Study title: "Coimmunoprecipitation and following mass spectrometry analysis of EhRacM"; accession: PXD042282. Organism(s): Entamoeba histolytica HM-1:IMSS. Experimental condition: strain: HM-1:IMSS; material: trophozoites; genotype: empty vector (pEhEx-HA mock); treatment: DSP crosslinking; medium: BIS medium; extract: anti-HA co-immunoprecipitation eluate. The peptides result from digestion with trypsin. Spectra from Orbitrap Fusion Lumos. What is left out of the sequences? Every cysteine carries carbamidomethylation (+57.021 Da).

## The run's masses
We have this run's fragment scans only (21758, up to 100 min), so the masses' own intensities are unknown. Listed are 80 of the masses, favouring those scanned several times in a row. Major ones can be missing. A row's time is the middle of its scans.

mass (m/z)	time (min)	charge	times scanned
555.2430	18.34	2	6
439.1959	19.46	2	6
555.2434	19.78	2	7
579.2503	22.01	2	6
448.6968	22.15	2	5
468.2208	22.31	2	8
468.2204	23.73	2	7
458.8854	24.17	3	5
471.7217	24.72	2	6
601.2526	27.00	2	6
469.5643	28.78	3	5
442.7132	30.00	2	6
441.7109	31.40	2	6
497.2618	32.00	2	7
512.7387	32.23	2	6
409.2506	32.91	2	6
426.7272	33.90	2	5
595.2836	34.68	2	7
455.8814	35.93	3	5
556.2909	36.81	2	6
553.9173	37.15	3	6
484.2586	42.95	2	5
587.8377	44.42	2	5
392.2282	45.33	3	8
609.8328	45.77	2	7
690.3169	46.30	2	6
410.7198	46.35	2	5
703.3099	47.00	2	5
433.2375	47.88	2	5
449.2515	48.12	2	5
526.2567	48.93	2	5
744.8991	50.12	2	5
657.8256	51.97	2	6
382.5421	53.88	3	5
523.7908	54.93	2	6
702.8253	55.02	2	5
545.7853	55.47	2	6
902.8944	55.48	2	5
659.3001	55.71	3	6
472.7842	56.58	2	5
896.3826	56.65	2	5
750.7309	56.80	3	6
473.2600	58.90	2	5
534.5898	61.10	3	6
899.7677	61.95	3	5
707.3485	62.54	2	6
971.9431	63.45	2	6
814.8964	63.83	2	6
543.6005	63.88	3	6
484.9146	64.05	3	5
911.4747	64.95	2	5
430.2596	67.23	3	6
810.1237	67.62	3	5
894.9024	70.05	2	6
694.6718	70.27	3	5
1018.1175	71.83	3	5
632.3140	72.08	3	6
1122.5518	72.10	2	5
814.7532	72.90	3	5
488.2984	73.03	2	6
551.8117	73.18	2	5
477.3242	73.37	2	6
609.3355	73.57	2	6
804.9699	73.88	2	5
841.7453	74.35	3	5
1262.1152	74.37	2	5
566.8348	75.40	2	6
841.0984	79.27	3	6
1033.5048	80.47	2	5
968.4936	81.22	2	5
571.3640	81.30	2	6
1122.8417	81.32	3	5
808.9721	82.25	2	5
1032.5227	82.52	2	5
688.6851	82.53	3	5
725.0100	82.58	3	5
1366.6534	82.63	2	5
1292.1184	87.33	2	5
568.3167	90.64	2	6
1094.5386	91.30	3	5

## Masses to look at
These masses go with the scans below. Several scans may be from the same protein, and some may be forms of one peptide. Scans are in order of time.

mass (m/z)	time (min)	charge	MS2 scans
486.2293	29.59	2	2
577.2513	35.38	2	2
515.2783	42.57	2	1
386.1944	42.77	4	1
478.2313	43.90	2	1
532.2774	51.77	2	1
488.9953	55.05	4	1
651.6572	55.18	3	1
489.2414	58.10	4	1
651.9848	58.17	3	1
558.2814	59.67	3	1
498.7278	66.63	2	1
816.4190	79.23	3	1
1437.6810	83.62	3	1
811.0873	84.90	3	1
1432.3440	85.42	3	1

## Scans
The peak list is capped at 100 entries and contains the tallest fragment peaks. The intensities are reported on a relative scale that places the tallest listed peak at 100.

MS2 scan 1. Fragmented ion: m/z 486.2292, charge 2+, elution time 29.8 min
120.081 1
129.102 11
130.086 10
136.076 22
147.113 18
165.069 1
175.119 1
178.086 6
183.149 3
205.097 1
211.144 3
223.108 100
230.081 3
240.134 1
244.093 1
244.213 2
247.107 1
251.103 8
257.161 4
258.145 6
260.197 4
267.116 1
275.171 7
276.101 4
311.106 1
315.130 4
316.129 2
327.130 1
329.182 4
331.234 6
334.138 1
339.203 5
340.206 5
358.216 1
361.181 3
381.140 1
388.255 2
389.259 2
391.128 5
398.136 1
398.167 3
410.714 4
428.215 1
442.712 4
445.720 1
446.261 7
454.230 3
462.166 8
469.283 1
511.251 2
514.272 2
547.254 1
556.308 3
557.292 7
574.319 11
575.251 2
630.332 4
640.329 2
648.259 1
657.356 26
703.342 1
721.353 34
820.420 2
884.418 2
ID: SYM(+15.99)QDALK (0.99)
From: Glycosyltransferase, putative (EHI_085980, C4M353)
Explained peaks: 129.10 [y1-H2O], 130.09 [y1-NH3], 136.08 [immonium Y], 147.11 [y1], 223.11 [a2], 244.09 [QD internal], 251.10 [b2], 260.20 [y2], 276.10 [M(+15.99)Q internal], 311.11 [YM(+15.99) internal], 315.13 [QDA internal], 329.18 [y6-CH4SO²⁺], 331.23 [y3], 334.14 [b3-CH4SO], 361.18 [y6²⁺], 391.13 [M(+15.99)QD internal], 398.14 [b3], 410.71 [y7-CH4SO²⁺], 428.22 [QDAL internal], 442.71 [y7²⁺], 446.26 [y4], 454.23 [precursor-CH4SO²⁺], 462.17 [M(+15.99)QDA internal], 556.31 [y5-H2O], 557.29 [y5-NH3], 574.32 [y5], 648.26 [b6-CH4SO], 657.36 [y6-CH4SO], 703.34 [y6-H2O], 721.35 [y6], 820.42 [y7-CH4SO], 884.42 [y7]

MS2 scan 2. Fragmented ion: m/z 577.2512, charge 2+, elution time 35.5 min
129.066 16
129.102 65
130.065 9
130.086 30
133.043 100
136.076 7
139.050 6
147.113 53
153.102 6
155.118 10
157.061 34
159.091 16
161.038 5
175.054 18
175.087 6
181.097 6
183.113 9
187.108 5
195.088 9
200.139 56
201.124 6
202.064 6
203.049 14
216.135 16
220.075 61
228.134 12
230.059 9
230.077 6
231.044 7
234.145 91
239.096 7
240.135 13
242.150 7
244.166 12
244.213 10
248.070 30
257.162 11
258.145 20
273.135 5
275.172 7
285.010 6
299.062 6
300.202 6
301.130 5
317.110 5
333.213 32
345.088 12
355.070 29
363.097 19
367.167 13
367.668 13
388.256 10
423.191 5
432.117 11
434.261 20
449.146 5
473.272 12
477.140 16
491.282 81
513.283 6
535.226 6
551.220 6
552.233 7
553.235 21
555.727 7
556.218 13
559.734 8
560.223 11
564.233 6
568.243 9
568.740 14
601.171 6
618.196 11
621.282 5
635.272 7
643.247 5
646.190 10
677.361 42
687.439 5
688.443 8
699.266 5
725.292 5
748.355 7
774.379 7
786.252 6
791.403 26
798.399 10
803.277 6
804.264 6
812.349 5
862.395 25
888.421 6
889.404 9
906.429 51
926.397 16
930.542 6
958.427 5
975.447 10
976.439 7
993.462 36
ID: CSDNWGTVSK (0.99)
From: Glycosyltransferase, putative (EHI_085980, C4M353)
Explained peaks: 129.10 [y1-H2O], 130.09 [y1-NH3], 133.04 [a1], 147.11 [y1], 159.09 [immonium W], 183.11 [TV-H2O internal], 187.11 [VS internal], 201.12 [TV internal], 216.14 [y2-H2O], 220.08 [a2], 230.06 [b2-H2O], 230.08 [DN internal], 234.15 [y2], 240.14 [GTV-H2O internal], 248.07 [b2], 258.15 [GTV internal], 273.14 [NW-CO internal], 301.13 [NW internal], 317.11 [SDN internal], 333.21 [y3], 345.09 [b3-H2O], 363.10 [b3], 434.26 [y4], 449.15 [a4], 473.27 [y5-H2O], 477.14 [b4], 491.28 [y5], 568.24 [precursor-H2O²⁺], 568.74 [precursor-NH3²⁺], 646.19 [b5-NH3], 677.36 [y6], 774.38 [y7-NH3], 791.40 [y7], 803.28 [b7-H2O], 804.26 [b7-NH3], 888.42 [y8-H2O], 889.40 [y8-NH3], 906.43 [y8], 975.45 [y9-H2O], 976.44 [y9-NH3], 993.46 [y9]

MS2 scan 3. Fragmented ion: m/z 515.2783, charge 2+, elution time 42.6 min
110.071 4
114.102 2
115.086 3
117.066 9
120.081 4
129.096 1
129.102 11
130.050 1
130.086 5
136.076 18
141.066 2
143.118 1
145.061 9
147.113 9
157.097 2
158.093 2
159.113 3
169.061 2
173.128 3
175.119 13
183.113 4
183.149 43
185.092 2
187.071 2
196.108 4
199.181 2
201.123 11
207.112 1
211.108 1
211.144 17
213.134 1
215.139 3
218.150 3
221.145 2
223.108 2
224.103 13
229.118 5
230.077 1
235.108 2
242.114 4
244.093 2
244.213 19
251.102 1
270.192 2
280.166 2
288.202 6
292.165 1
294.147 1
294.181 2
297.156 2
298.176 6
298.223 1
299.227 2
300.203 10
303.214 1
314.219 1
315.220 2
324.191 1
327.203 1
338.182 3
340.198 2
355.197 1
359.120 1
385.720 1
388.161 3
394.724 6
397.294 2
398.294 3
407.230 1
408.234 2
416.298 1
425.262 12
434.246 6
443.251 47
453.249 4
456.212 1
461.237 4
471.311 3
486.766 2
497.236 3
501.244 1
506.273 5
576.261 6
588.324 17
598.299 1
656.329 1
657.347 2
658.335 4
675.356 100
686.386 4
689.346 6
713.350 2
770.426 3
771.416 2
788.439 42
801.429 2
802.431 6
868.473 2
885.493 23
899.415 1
ID: GSPLSYHLR (0.99)
From: Glycosyltransferase, putative (EHI_085980, C4M353)
Explained peaks: 110.07 [immonium H], 117.07 [a2], 136.08 [immonium Y], 145.06 [b2], 157.10 [SP-CO internal], 158.09 [y1-NH3], 173.13 [LS-CO internal], 175.12 [y1], 183.11 [LS-H2O internal], 183.15 [PL-CO internal], 185.09 [SP internal], 201.12 [LS internal], 211.14 [PL internal], 223.11 [SY-CO internal], 224.10 [b3-H2O], 242.11 [b3], 251.10 [SY internal], 270.19 [y2-H2O], 280.17 [SPL-H2O internal], 288.20 [y2], 298.18 [SPL internal], 327.20 [a4], 338.18 [y5²⁺], 355.20 [b4], 385.72 [y6-H2O²⁺], 388.16 [SYH internal], 394.72 [y6²⁺], 408.23 [y3-NH3], 425.26 [y3], 434.25 [y7-H2O²⁺], 443.25 [y7²⁺], 486.77 [y8²⁺], 501.24 [LSYH internal], 506.27 [precursor-H2O²⁺], 588.32 [y4], 598.30 [PLSYH internal], 657.35 [y5-H2O], 658.34 [y5-NH3], 675.36 [y5], 770.43 [y6-H2O], 771.42 [y6-NH3], 788.44 [y6], 868.47 [y7-NH3], 885.49 [y7]
Looks chimeric with: EVLLDGADAK, charge 2, m/z 515.77; its peaks: 147.11 [y1], 218.15 [y2], 229.12 [b2], 461.24 [y5], 576.26 [y6], 689.35 [y7], 802.43 [y8]

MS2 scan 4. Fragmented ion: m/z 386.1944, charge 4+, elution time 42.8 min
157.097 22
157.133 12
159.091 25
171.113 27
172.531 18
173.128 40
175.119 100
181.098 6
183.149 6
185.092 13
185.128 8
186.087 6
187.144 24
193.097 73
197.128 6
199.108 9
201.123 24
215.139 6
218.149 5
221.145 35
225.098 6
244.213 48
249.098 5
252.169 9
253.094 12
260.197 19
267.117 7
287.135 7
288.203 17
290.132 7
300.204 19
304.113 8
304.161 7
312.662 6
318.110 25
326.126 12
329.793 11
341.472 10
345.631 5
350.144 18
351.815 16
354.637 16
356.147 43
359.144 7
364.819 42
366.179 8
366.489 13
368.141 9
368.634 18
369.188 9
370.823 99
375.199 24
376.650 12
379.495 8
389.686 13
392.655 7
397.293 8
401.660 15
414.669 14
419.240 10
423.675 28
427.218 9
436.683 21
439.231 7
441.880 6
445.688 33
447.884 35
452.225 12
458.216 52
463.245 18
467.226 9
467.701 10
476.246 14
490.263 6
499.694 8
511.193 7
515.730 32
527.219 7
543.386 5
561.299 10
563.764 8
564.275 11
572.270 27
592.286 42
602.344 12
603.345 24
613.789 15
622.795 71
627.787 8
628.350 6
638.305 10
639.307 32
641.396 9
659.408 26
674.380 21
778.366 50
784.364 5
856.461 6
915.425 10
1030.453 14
ID: ISPTLDHWECKR (0.99)
From: Glycosyltransferase, putative (EHI_085980, C4M353)
Explained peaks: 159.09 [immonium W], 173.13 [a2], 175.12 [y1], 201.12 [b2], 366.18 [LDH internal], 389.69 [y5²⁺], 427.22 [PTLD internal], 447.88 [y10³⁺], 458.22 [y6²⁺], 463.25 [y3], 467.23 [TLDH internal], 515.73 [y7²⁺], 564.28 [PTLDH internal], 572.27 [y8²⁺], 592.29 [y4], 613.79 [y9-H2O²⁺], 622.80 [y9²⁺], 778.37 [y5], 915.43 [y6], 1030.45 [y7]

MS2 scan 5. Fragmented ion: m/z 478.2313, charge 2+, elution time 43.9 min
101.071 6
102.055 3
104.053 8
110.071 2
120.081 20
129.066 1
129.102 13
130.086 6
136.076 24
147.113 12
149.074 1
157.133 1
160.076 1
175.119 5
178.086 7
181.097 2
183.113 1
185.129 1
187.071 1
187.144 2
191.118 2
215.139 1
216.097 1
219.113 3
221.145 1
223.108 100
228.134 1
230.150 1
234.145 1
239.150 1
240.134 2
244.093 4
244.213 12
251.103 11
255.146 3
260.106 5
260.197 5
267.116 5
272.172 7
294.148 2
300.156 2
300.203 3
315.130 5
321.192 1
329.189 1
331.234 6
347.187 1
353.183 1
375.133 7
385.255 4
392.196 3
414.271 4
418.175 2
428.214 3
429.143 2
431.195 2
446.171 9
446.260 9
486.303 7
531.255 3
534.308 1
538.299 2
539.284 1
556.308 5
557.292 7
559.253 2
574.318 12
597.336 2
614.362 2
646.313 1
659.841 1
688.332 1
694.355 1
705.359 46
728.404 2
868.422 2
Against scan 1, the neutral mass is about 16.00 Da lighter. The peaks in common include scan 1's b2, y1, y2, y3, y4 and y5. Shifted by that mass, divided by the ion's charge: that scan's y6 to 705.36, y6²⁺ to 353.18, y7 to 868.42.
ID: SYMQDALK (0.99)
From: Glycosyltransferase, putative (EHI_085980, C4M353)
Explained peaks: 101.07 [immonium Q], 104.05 [immonium M], 129.10 [y1-H2O], 130.09 [y1-NH3], 136.08 [immonium Y], 147.11 [y1], 157.13 [AL-CO internal], 185.13 [AL internal], 187.07 [DA internal], 216.10 [QD-CO internal], 223.11 [a2], 244.09 [QD internal], 251.10 [b2], 260.11 [MQ internal], 260.20 [y2], 300.16 [DAL internal], 315.13 [QDA internal], 331.23 [y3], 353.18 [y6²⁺], 375.13 [MQD internal], 428.21 [QDAL internal], 446.17 [MQDA internal], 446.26 [y4], 556.31 [y5-H2O], 557.29 [y5-NH3], 574.32 [y5], 688.33 [y6-NH3], 705.36 [y6], 868.42 [y7]
Looks chimeric with: QKVEAFNQTLPR, charge 3, m/z 477.60; its peaks: 175.12 [y1], 272.17 [y2], 385.26 [y3], 486.30 [y4], 614.36 [y5], 728.40 [y6]

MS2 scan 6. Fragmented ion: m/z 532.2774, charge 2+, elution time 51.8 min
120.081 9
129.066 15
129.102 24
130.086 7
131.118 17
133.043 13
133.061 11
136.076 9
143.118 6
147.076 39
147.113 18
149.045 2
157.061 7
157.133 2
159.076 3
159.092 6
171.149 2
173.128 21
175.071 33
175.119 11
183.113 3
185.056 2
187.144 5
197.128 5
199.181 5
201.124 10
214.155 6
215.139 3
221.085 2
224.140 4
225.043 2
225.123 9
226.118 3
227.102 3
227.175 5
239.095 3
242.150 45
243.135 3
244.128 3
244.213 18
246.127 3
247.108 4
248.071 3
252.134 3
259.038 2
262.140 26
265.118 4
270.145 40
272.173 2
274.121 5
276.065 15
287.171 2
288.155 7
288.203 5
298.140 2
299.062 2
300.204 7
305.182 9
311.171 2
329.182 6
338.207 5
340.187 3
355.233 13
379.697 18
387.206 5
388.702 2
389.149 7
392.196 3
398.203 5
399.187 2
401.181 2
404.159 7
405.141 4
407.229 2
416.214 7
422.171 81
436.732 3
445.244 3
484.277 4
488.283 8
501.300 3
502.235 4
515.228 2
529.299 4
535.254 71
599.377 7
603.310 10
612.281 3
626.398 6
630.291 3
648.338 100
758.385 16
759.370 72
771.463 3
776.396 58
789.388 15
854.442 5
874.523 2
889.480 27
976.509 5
ID: SSLQLLCDK (0.99)
From: Glycosyltransferase, putative (EHI_085980, C4M353)
Explained peaks: 129.10 [y1-H2O], 130.09 [y1-NH3], 133.04 [immonium C(cam)], 147.08 [a2], 147.11 [y1], 157.06 [b2-H2O], 173.13 [SL-CO internal], 175.07 [b2], 183.11 [SL-H2O internal], 199.18 [LL-CO internal], 201.12 [SL internal], 214.16 [LQ-CO internal], 227.18 [LL internal], 242.15 [LQ internal], 244.13 [y2-H2O], 246.13 [LC-CO internal], 248.07 [CD-CO internal], 262.14 [y2], 270.15 [b3-H2O], 274.12 [LC internal], 276.07 [CD internal], 288.16 [b3], 311.17 [SLQ-H2O internal], 329.18 [SLQ internal], 355.23 [LQL internal], 379.70 [y6-H2O²⁺], 387.21 [LLC internal], 388.70 [y6²⁺], 389.15 [LCD internal], 398.20 [b4-H2O], 399.19 [b4-NH3], 404.16 [y3-H2O], 405.14 [y3-NH3], 416.21 [b4], 422.17 [y3], 436.73 [y7-NH3²⁺], 445.24 [y7²⁺], 501.30 [a5], 502.24 [LLCD internal], 529.30 [b5], 535.25 [y4], 648.34 [y5], 758.39 [y6-H2O], 759.37 [y6-NH3], 776.40 [y6], 889.48 [y7], 976.51 [y8]

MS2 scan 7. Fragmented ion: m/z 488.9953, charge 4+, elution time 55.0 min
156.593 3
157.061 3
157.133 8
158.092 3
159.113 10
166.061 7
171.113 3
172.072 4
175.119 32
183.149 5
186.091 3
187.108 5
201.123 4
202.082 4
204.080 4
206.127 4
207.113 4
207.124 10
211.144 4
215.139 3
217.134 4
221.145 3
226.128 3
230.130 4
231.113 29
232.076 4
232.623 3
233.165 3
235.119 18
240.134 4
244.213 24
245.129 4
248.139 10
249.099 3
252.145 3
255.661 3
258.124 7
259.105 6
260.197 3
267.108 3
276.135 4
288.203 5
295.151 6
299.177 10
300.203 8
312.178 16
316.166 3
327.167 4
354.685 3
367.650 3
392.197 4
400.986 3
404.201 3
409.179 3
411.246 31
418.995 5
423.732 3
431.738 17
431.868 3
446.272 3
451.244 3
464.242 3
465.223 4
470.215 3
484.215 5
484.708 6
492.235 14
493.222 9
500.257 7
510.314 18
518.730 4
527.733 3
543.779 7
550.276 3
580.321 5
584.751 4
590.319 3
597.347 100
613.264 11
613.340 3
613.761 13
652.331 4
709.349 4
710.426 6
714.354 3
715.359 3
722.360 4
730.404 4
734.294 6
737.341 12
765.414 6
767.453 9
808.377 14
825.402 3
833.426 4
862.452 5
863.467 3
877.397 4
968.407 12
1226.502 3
ID: QFPHPFACSNGISVVHR (0.99)
From: Glycosyltransferase, putative (EHI_085980, C4M353)
Explained peaks: 156.59 [y2²⁺], 158.09 [y1-NH3], 159.11 [SV-CO internal], 171.11 [GI internal], 172.07 [NG internal], 175.12 [y1], 187.11 [SV internal], 201.12 [IS internal], 202.08 [SN internal], 204.08 [AC-CO internal], 206.13 [y3²⁺], 207.12 [PH-CO internal], 217.13 [FP-CO internal], 232.08 [AC internal], 235.12 [PH internal], 245.13 [FP internal], 248.14 [a2], 255.66 [y4²⁺], 258.12 [b2-H2O], 259.11 [b2-NH3], 276.14 [b2], 295.15 [y2-NH3], 299.18 [y5²⁺], 312.18 [y2], 316.17 [PFA internal], 404.20 [b7-H2O²⁺], 411.25 [y3], 484.22 [b8-H2O²⁺], 484.71 [b8-NH3²⁺], 492.24 [b4-H2O], 493.22 [b8²⁺], 510.31 [y4], 527.73 [b9-H2O²⁺], 550.28 [PHPFA internal], 580.32 [y5-NH3], 584.75 [b10-H2O²⁺], 597.35 [y5], 613.26 [b11-H2O²⁺], 613.76 [b11-NH3²⁺], 710.43 [y6], 722.36 [y13²⁺], 737.34 [b6-NH3], 767.45 [y7], 808.38 [b7-NH3], 825.40 [b7], 968.41 [b8-NH3], 1226.50 [b11-NH3]

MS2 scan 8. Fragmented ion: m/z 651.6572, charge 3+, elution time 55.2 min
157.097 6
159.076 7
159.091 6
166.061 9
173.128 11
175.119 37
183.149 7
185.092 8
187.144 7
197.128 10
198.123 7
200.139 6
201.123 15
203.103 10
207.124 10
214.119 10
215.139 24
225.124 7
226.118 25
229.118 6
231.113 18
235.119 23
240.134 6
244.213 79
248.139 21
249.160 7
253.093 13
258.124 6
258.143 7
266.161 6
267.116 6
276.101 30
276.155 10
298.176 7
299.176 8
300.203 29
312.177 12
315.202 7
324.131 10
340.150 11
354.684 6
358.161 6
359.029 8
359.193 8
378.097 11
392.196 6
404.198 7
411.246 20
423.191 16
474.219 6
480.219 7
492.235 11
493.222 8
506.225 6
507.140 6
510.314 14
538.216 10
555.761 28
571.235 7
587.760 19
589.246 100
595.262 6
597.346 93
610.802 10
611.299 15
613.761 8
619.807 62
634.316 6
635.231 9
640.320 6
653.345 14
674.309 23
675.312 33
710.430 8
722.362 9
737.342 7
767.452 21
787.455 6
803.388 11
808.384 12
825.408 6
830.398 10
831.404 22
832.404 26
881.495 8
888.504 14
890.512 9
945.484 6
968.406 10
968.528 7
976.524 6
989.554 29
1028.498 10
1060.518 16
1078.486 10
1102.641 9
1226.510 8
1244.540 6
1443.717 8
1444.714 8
Same neutral mass as scan 7, at another charge and at about the same time. Recurring here: that scan's y2, y3, y4, y5, y5²⁺, y6, y7 and y13²⁺.
ID: QFPHPFACSNGISVVHR (0.99)
From: Glycosyltransferase, putative (EHI_085980, C4M353)
Explained peaks: 175.12 [y1], 240.13 [GIS-H2O internal], 248.14 [a2], 258.12 [b2-H2O], 258.14 [GIS internal], 299.18 [y5²⁺], 312.18 [y2], 404.20 [b7-H2O²⁺], 411.25 [y3], 492.24 [b4-H2O], 493.22 [b8²⁺], 510.31 [y4], 597.35 [y5], 613.76 [b11-NH3²⁺], 710.43 [y6], 722.36 [y13²⁺], 737.34 [b6-NH3], 767.45 [y7], 808.38 [b7-NH3], 825.41 [b7], 881.50 [y8], 968.41 [b8-NH3], 968.53 [y9], 1226.51 [b11-NH3], 1443.72 [y13], 1444.71 [y13+i]

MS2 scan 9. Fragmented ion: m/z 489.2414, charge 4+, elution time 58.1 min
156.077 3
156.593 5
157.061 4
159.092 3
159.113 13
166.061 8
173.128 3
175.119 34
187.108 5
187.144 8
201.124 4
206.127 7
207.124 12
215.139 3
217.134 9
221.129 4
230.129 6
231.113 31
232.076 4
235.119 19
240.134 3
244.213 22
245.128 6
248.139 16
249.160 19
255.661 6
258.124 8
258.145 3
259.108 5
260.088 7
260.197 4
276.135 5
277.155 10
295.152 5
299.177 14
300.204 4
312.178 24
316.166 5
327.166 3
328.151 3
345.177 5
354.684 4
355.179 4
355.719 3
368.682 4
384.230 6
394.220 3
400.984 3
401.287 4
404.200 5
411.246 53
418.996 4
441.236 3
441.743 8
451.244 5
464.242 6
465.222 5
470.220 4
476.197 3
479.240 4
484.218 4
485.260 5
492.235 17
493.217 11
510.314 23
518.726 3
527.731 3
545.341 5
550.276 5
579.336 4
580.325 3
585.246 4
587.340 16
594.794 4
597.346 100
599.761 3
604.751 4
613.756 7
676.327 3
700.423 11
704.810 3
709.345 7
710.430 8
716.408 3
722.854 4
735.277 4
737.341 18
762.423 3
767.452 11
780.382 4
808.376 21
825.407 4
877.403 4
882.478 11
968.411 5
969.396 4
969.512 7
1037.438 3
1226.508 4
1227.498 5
Relative to scan 7, this peptide measures about 0.98 Da heavier. Recurring here: scan 7's y3, y3²⁺, y4, y4²⁺, y5, y5²⁺, y6 and y7. Shifted by that mass, divided by the ion's charge: that scan's y13²⁺ to 722.85.
ID: QFPHPFACSN(+0.98)GISVVHR (0.99)
From: Glycosyltransferase, putative (EHI_085980, C4M353)
Explained peaks: 156.59 [y2²⁺], 159.11 [SV-CO internal], 173.13 [IS-CO internal], 175.12 [y1], 187.11 [SV internal], 201.12 [IS internal], 206.13 [y3²⁺], 207.12 [PH-CO internal], 217.13 [FP-CO internal], 232.08 [AC internal], 235.12 [PH internal], 240.13 [GIS-H2O internal], 245.13 [FP internal], 248.14 [a2], 255.66 [y4²⁺], 258.12 [b2-H2O], 258.15 [GIS internal], 259.11 [b2-NH3], 260.09 [SN(+0.98)G internal], 276.14 [b2], 295.15 [y2-NH3], 299.18 [y5²⁺], 312.18 [y2], 316.17 [PFA internal], 355.18 [b3-H2O], 355.72 [y6²⁺], 368.68 [b6-H2O²⁺], 384.23 [y7²⁺], 394.22 [y3-NH3], 404.20 [b7-H2O²⁺], 411.25 [y3], 441.74 [y8²⁺], 476.20 [PFAC internal], 479.24 [FPHP internal], 484.22 [b8-H2O²⁺], 485.26 [y9²⁺], 492.24 [b4-H2O], 493.22 [b8²⁺], 510.31 [y4], 527.73 [b9-H2O²⁺], 550.28 [PHPFA internal], 579.34 [y5-H2O], 580.33 [y5-NH3], 585.25 [b10-H2O²⁺], 597.35 [y5], 613.76 [b11-H2O²⁺], 710.43 [y6], 722.85 [y13²⁺], 737.34 [b6-NH3], 767.45 [y7], 808.38 [b7-NH3], 825.41 [b7], 882.48 [y8], 968.41 [b8-NH3], 969.51 [y9], 1226.51 [b11-H2O], 1227.50 [b11-NH3]

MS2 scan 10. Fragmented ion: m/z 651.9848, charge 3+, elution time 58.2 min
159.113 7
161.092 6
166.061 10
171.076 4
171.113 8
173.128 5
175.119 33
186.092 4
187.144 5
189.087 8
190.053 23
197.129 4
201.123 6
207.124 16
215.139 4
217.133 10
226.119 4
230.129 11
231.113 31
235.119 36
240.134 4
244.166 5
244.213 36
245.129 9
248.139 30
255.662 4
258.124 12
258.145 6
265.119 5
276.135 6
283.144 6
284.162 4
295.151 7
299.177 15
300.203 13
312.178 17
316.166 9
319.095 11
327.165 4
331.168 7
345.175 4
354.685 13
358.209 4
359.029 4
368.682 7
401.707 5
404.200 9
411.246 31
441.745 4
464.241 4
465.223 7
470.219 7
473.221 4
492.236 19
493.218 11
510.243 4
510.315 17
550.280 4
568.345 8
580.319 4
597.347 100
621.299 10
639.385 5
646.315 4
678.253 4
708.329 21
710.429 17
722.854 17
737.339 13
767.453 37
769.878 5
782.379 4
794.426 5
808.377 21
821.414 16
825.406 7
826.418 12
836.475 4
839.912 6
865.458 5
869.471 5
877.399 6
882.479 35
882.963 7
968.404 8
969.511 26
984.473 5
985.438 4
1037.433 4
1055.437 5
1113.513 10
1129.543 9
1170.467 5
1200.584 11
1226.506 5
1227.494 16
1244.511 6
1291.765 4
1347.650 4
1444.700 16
The same neutral mass as scan 9, in a different charge state and at about the same time. Recurring here: scan 9's y5, y5²⁺, y6, y7, y8, y8²⁺, y9 and y13²⁺.
ID: QFPHPFACSN(+0.98)GISVVHR (0.99)
From: Glycosyltransferase, putative (EHI_085980, C4M353)
Explained peaks: 171.11 [GI internal], 173.13 [IS-CO internal], 175.12 [y1], 201.12 [IS internal], 207.12 [PH-CO internal], 217.13 [FP-CO internal], 235.12 [PH internal], 240.13 [GIS-H2O internal], 245.13 [FP internal], 248.14 [a2], 255.66 [y4²⁺], 258.12 [b2-H2O], 258.15 [GIS internal], 276.14 [b2], 295.15 [y2-NH3], 299.18 [y5²⁺], 312.18 [y2], 316.17 [PFA internal], 368.68 [b6-H2O²⁺], 404.20 [b7-H2O²⁺], 411.25 [y3], 441.75 [y8²⁺], 492.24 [b4-H2O], 493.22 [b8²⁺], 510.24 [b4], 510.32 [y4], 550.28 [PHPFA internal], 580.32 [y5-NH3], 597.35 [y5], 646.32 [precursor-NH3³⁺], 678.25 [PFACSN(+0.98) internal], 710.43 [y6], 722.85 [y13²⁺], 737.34 [b6-NH3], 767.45 [y7], 782.38 [y14-H2O²⁺], 808.38 [b7-NH3], 825.41 [b7], 839.91 [y15²⁺], 865.46 [y8-NH3], 882.48 [y8], 968.40 [b8-NH3], 969.51 [y9], 985.44 [b8], 1055.44 [b9-NH3], 1129.54 [y10], 1170.47 [b10-NH3], 1200.58 [y11], 1226.51 [b11-H2O], 1227.49 [b11-NH3], 1244.51 [b11], 1347.65 [y12], 1444.70 [y13]

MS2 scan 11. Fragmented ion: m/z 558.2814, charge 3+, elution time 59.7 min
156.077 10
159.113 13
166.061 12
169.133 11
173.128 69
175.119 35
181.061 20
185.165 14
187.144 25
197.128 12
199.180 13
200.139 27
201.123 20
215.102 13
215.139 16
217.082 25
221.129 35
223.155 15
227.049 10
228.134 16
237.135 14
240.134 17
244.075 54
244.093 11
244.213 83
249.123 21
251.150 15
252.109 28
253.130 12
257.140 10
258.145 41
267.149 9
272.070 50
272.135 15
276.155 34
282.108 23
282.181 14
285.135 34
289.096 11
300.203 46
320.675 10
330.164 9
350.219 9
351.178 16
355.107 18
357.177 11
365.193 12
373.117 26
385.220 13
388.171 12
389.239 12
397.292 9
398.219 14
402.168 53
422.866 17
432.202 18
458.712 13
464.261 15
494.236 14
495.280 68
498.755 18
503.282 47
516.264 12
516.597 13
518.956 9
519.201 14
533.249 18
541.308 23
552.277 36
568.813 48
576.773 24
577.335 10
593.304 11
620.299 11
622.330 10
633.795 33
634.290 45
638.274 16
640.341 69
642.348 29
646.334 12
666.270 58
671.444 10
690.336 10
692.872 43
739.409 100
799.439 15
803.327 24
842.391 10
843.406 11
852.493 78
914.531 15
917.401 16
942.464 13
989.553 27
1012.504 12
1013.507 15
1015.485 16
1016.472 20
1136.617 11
ID: QCTFFHIVHNLEK (0.99)
From: Glycosyltransferase, putative (EHI_085980, C4M353)
Explained peaks: 200.14 [NL-CO internal], 221.13 [TF-CO internal], 223.16 [HI-CO internal], 228.13 [NL internal], 237.14 [VH internal], 249.12 [TF internal], 251.15 [HI internal], 252.11 [HN internal], 257.14 [FH-CO internal], 258.15 [y2-H2O], 272.07 [b2-NH3], 276.16 [y2], 285.14 [FH internal], 289.10 [b2], 320.68 [y5²⁺], 350.22 [HIV internal], 351.18 [VHN internal], 357.18 [NLE internal], 365.19 [HNL internal], 373.12 [b3-NH3], 389.24 [y3], 398.22 [FHI internal], 402.17 [b6-H2O²⁺], 432.20 [FFH internal], 458.71 [b7-H2O²⁺], 464.26 [IVHN internal], 494.24 [HNLE internal], 495.28 [y8²⁺], 503.28 [y4], 519.20 [b4-H2O], 533.25 [TFFH internal], 552.28 [precursor-H2O³⁺], 568.81 [y9²⁺], 576.77 [b9-H2O²⁺], 622.33 [y5-H2O], 633.80 [b10-H2O²⁺], 634.29 [b10-NH3²⁺], 640.34 [y5], 642.35 [y10²⁺], 666.27 [b5-H2O], 690.34 [b11-H2O²⁺], 692.87 [y11²⁺], 739.41 [y6], 803.33 [b6-H2O], 852.49 [y7], 917.40 [b7-NH3], 989.55 [y8], 1015.49 [b8-H2O], 1016.47 [b8-NH3], 1136.62 [y9]

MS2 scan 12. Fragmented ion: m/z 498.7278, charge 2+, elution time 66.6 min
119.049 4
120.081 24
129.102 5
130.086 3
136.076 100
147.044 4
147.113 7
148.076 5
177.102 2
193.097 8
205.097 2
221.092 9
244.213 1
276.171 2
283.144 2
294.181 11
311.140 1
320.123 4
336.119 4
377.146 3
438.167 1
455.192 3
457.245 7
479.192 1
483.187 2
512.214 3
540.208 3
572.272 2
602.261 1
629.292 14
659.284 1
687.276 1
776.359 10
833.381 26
ID: YGFGDYFK (0.99)
From: Glycosyltransferase, putative (EHI_085980, C4M353)
Explained peaks: 120.08 [immonium F], 129.10 [y1-H2O], 130.09 [y1-NH3], 136.08 [immonium Y], 147.11 [y1], 177.10 [GF-CO internal], 193.10 [a2], 205.10 [GF internal], 221.09 [b2], 276.17 [y2-H2O], 283.14 [YF-CO internal], 294.18 [y2], 311.14 [YF internal], 320.12 [FGD internal], 336.12 [GDY internal], 377.15 [GFGD internal], 457.25 [y3], 483.19 [FGDY internal], 512.21 [a5], 540.21 [b5], 572.27 [y4], 629.29 [y5], 776.36 [y6], 833.38 [y7]

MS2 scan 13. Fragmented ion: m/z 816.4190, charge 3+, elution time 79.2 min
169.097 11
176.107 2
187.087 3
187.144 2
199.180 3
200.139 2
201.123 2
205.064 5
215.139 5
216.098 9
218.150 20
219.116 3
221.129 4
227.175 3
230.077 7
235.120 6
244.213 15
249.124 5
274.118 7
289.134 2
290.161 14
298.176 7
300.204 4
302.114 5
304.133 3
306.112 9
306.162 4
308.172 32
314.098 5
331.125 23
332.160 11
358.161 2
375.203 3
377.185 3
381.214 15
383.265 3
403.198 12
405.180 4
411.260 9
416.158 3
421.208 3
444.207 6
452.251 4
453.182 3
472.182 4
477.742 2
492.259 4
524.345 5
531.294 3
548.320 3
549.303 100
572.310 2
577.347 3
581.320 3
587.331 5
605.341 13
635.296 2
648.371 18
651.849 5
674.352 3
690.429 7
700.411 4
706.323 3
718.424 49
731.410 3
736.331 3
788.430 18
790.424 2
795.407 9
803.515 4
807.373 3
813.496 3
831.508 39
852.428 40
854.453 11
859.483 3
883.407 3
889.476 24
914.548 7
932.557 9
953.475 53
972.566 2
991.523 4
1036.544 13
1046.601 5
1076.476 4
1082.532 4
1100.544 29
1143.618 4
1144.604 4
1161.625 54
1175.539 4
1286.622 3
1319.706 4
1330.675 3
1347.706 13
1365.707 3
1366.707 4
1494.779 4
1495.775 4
ID: GIHPSLIITNDWFTGM(+15.99)VPAYAK (0.99)
From: Glycosyltransferase, putative (EHI_085980, C4M353)
Explained peaks: 169.10 [PA internal], 187.14 [IT-CO internal], 199.18 [LI-CO internal], 200.14 [y2-H2O], 201.12 [y2-NH3], 205.06 [GM(+15.99) internal], 215.14 [IT internal], 216.10 [TN internal], 218.15 [y2], 221.13 [FT-CO internal], 227.18 [LI internal], 230.08 [ND internal], 235.12 [HP internal], 249.12 [FT internal], 274.12 [DW-CO internal], 290.16 [b3-H2O], 298.18 [PSL internal], 302.11 [DW internal], 304.13 [GM(+15.99)V internal], 306.11 [TGM(+15.99) internal], 308.17 [b3], 331.13 [TND internal], 332.16 [PAY internal], 381.21 [y3], 403.20 [PAYA internal], 405.18 [TGM(+15.99)V internal], 411.26 [PSLI internal], 416.16 [NDW internal], 444.21 [ITND internal], 452.25 [y4], 453.18 [FTGM(+15.99) internal], 492.26 [b5], 524.35 [PSLII internal], 549.30 [y5], 572.31 [b11-H2O²⁺], 577.35 [a6], 581.32 [b11²⁺], 587.33 [b6-H2O], 605.34 [b6], 635.30 [y11-NH3²⁺], 648.37 [y6], 674.35 [b12²⁺], 690.43 [a7], 700.41 [b7-H2O], 718.42 [b7], 731.41 [y7-CH4SO], 788.43 [y8-CH4SO], 795.41 [y7], 803.52 [a8], 813.50 [b8-H2O], 831.51 [b8], 852.43 [y8], 889.48 [y9-CH4SO], 914.55 [b9-H2O], 932.56 [b9], 953.48 [y9], 1036.54 [y10-CH4SO], 1046.60 [b10], 1082.53 [y10-H2O], 1100.54 [y10], 1143.62 [b11-H2O], 1144.60 [b11-NH3], 1161.63 [b11], 1286.62 [y11], 1319.71 [a12], 1330.68 [b12-NH3], 1347.71 [b12], 1494.78 [b13], 1495.78 [b13+i]

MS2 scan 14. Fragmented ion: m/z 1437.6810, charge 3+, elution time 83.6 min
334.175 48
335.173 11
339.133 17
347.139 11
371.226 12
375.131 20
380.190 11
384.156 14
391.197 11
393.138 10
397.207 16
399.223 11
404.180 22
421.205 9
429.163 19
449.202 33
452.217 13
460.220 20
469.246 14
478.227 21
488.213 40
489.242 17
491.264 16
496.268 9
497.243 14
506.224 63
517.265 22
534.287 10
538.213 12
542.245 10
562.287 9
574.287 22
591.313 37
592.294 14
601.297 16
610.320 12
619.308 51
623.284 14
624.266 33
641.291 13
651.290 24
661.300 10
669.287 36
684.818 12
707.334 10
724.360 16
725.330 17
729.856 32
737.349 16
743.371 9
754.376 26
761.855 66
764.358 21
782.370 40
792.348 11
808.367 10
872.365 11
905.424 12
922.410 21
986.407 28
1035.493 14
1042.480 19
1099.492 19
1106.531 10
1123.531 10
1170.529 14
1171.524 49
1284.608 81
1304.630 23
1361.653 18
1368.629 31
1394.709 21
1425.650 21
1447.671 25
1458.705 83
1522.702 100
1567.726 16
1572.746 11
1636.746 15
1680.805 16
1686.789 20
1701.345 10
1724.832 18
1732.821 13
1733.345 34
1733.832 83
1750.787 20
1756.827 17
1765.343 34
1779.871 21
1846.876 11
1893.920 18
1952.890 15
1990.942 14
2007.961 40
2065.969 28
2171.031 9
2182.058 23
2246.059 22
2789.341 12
ID: GYIGDLYPDTDLSYIHELPGELVNNPGPTALNM(+15.99)SM(+15.99)CALK (0.99)
From: Glycosyltransferase, putative (EHI_085980, C4M353)
Explained peaks: 334.18 [b3], 380.19 [IHE internal], 391.20 [b4], 397.21 [ELPG internal], 399.22 [IGDL internal], 429.16 [PDTD internal], 449.20 [YIGD internal], 478.23 [a5], 488.21 [b5-H2O], 491.26 [y4], 506.22 [b5], 542.25 [PDTDL internal], 591.31 [a6], 601.30 [b6-H2O], 610.32 [PGELVN internal], 619.31 [b6], 684.82 [y12²⁺], 725.33 [y6], 729.86 [y14-CH4SO²⁺], 754.38 [a7], 761.86 [y14²⁺], 764.36 [b7-H2O], 782.37 [b7], 808.37 [y7-CH4SO], 872.37 [y7], 922.41 [y8-CH4SO], 986.41 [y8], 1035.49 [y9-CH4SO], 1099.49 [y9], 1106.53 [y10-CH4SO], 1123.53 [y21²⁺], 1170.53 [y10], 1304.63 [y12-CH4SO], 1361.65 [y13-CH4SO], 1368.63 [y12], 1425.65 [y13], 1458.71 [y14-CH4SO], 1522.70 [y14], 1572.75 [y15-CH4SO], 1636.75 [y15], 1686.79 [b15], 1750.79 [y16], 1756.83 [y32-NH3²⁺], 1765.34 [y32²⁺], 1846.88 [y33²⁺], 1952.89 [b17], 2065.97 [b18], 2182.06 [y21-CH4SO], 2246.06 [y21], 2789.34 [b25]

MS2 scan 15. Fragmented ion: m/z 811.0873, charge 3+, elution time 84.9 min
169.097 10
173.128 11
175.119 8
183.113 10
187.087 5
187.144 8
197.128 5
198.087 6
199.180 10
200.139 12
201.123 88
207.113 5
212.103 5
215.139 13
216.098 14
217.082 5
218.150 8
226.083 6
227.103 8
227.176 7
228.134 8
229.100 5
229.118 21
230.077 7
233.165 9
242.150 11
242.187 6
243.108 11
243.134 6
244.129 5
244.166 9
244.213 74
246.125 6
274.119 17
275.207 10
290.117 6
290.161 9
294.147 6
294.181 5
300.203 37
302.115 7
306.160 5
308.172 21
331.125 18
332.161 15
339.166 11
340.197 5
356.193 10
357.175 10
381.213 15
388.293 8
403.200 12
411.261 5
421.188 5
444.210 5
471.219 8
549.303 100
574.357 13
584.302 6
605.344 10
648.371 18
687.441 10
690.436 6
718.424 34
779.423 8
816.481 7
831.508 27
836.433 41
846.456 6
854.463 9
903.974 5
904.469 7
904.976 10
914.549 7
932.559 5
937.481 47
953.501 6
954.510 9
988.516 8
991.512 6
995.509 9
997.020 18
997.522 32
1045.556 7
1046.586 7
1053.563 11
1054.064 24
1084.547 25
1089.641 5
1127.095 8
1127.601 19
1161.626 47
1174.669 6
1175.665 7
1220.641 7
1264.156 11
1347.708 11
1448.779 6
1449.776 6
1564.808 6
Against scan 13, the neutral mass is about 16.00 Da lighter. Recurring here: that scan's b8, b9, b11, b12, y2, y3, y5 and y6. Moved by the same mass: that scan's y8 to 836.43, y9 to 937.48, y10 to 1084.55.
ID: GIHPSLIITNDWFTGMVPAYAK (0.99)
From: Glycosyltransferase, putative (EHI_085980, C4M353)
Explained peaks: 200.14 [y2-H2O], 201.12 [y2-NH3], 218.15 [y2], 290.12 [TGM internal], 290.16 [b3-H2O], 308.17 [b3], 331.13 [TND internal], 332.16 [PAY internal], 381.21 [y3], 403.20 [PAYA internal], 411.26 [PSLI internal], 444.21 [ITND internal], 549.30 [y5], 605.34 [b6], 648.37 [y6], 718.42 [b7], 831.51 [b8], 836.43 [y8], 914.55 [b9-H2O], 932.56 [b9], 937.48 [y9], 1084.55 [y10], 1161.63 [b11], 1347.71 [b12]

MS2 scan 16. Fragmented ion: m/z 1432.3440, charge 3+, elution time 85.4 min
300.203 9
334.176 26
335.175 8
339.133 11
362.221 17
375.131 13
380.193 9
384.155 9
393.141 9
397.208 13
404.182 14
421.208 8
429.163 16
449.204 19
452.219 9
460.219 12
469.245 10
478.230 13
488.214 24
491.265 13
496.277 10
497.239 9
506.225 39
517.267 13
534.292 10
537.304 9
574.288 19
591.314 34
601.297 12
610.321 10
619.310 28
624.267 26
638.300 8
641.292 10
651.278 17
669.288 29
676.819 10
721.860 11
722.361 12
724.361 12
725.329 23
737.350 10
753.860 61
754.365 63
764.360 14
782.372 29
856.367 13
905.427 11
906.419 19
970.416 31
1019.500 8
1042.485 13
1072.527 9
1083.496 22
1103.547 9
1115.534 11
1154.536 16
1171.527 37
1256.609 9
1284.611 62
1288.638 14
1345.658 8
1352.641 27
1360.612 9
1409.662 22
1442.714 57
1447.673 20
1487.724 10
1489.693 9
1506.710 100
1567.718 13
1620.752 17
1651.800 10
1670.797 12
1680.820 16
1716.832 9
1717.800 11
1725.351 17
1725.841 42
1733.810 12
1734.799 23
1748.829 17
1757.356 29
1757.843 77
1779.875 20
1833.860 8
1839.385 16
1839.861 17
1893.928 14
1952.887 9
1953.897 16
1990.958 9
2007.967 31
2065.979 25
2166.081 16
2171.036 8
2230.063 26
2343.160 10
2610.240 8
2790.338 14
Against scan 14, the neutral mass is about 16.01 Da lighter. Recurring here: scan 14's b3, b5, b6, b7, b17, b18, y4 and y6. Shifted by that mass: scan 14's y7 to 856.37, y8 to 970.42, y9 to 1083.50, y10 to 1154.54, y12 to 1352.64.
ID: GYIGDLYPDTDLSYIHELPGELVNNPGPTALNMSM(+15.99)CALK (0.99)
From: Glycosyltransferase, putative (EHI_085980, C4M353)
Explained peaks: 334.18 [b3], 380.19 [IHE internal], 397.21 [ELPG internal], 429.16 [PDTD internal], 449.20 [YIGD internal], 478.23 [a5], 488.21 [b5-H2O], 491.27 [y4], 496.28 [PGELV internal], 506.23 [b5], 537.30 [PGPTAL internal], 591.31 [a6], 601.30 [b6-H2O], 610.32 [PGELVN internal], 619.31 [b6], 638.30 [y5], 676.82 [y12²⁺], 721.86 [y14-CH4SO²⁺], 722.36 [y14-CH4SO²⁺+i], 725.33 [y6], 753.86 [y14²⁺], 754.37 [y14²⁺+i], 764.36 [b7-H2O], 782.37 [b7], 856.37 [y7], 906.42 [y8-CH4SO], 970.42 [y8], 1019.50 [y9-CH4SO], 1083.50 [y9], 1115.53 [y21²⁺], 1154.54 [y10], 1288.64 [y12-CH4SO], 1345.66 [y13-CH4SO], 1352.64 [y12], 1409.66 [y13], 1442.71 [y14-CH4SO], 1489.69 [y14-NH3], 1506.71 [y14], 1620.75 [y15], 1670.80 [y16-CH4SO], 1725.35 [y32-CH4SO²⁺], 1725.84 [y32-CH4SO²⁺+i], 1734.80 [y16], 1748.83 [y32-NH3²⁺], 1757.36 [y32²⁺], 1757.84 [y32²⁺+i], 1833.86 [y17], 1952.89 [b17], 1953.90 [b17+i], 2065.98 [b18], 2166.08 [y21-CH4SO], 2230.06 [y21], 2343.16 [y22]

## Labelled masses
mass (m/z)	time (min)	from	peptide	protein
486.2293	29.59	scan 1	SYM(+15.99)QDALK	Glycosyltransferase, putative (C4M353)
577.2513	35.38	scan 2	CSDNWGTVSK	Glycosyltransferase, putative (C4M353)
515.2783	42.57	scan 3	GSPLSYHLR	Glycosyltransferase, putative (C4M353)
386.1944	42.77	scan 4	ISPTLDHWECKR	Glycosyltransferase, putative (C4M353)
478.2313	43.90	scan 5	SYMQDALK	Glycosyltransferase, putative (C4M353)
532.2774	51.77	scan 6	SSLQLLCDK	Glycosyltransferase, putative (C4M353)
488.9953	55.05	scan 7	QFPHPFACSNGISVVHR	Glycosyltransferase, putative (C4M353)
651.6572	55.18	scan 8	QFPHPFACSNGISVVHR	Glycosyltransferase, putative (C4M353)
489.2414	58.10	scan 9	QFPHPFACSN(+0.98)GISVVHR	Glycosyltransferase, putative (C4M353)
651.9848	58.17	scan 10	QFPHPFACSN(+0.98)GISVVHR	Glycosyltransferase, putative (C4M353)
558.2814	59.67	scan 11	QCTFFHIVHNLEK	Glycosyltransferase, putative (C4M353)
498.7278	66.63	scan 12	YGFGDYFK	Glycosyltransferase, putative (C4M353)
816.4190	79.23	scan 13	GIHPSLIITNDWFTGM(+15.99)VPAYAK	Glycosyltransferase, putative (C4M353)
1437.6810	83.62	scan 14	GYIGDLYPDTDLSYIHELPGELVNNPGPTALNM(+15.99)SM(+15.99)CALK	Glycosyltransferase, putative (C4M353)
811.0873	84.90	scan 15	GIHPSLIITNDWFTGMVPAYAK	Glycosyltransferase, putative (C4M353)
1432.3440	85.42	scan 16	GYIGDLYPDTDLSYIHELPGELVNNPGPTALNMSM(+15.99)CALK	Glycosyltransferase, putative (C4M353)

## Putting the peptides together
- Scans 1, 2, 3, 4, 5, 6, 7, 8, 9, 10, 11, 12, 13, 14, 15 and 16: 10 peptides of Glycosyltransferase, putative (EHI_085980, C4M353). These scans cover residues 1010-1144 and 1151-1162 of its 1375 residues.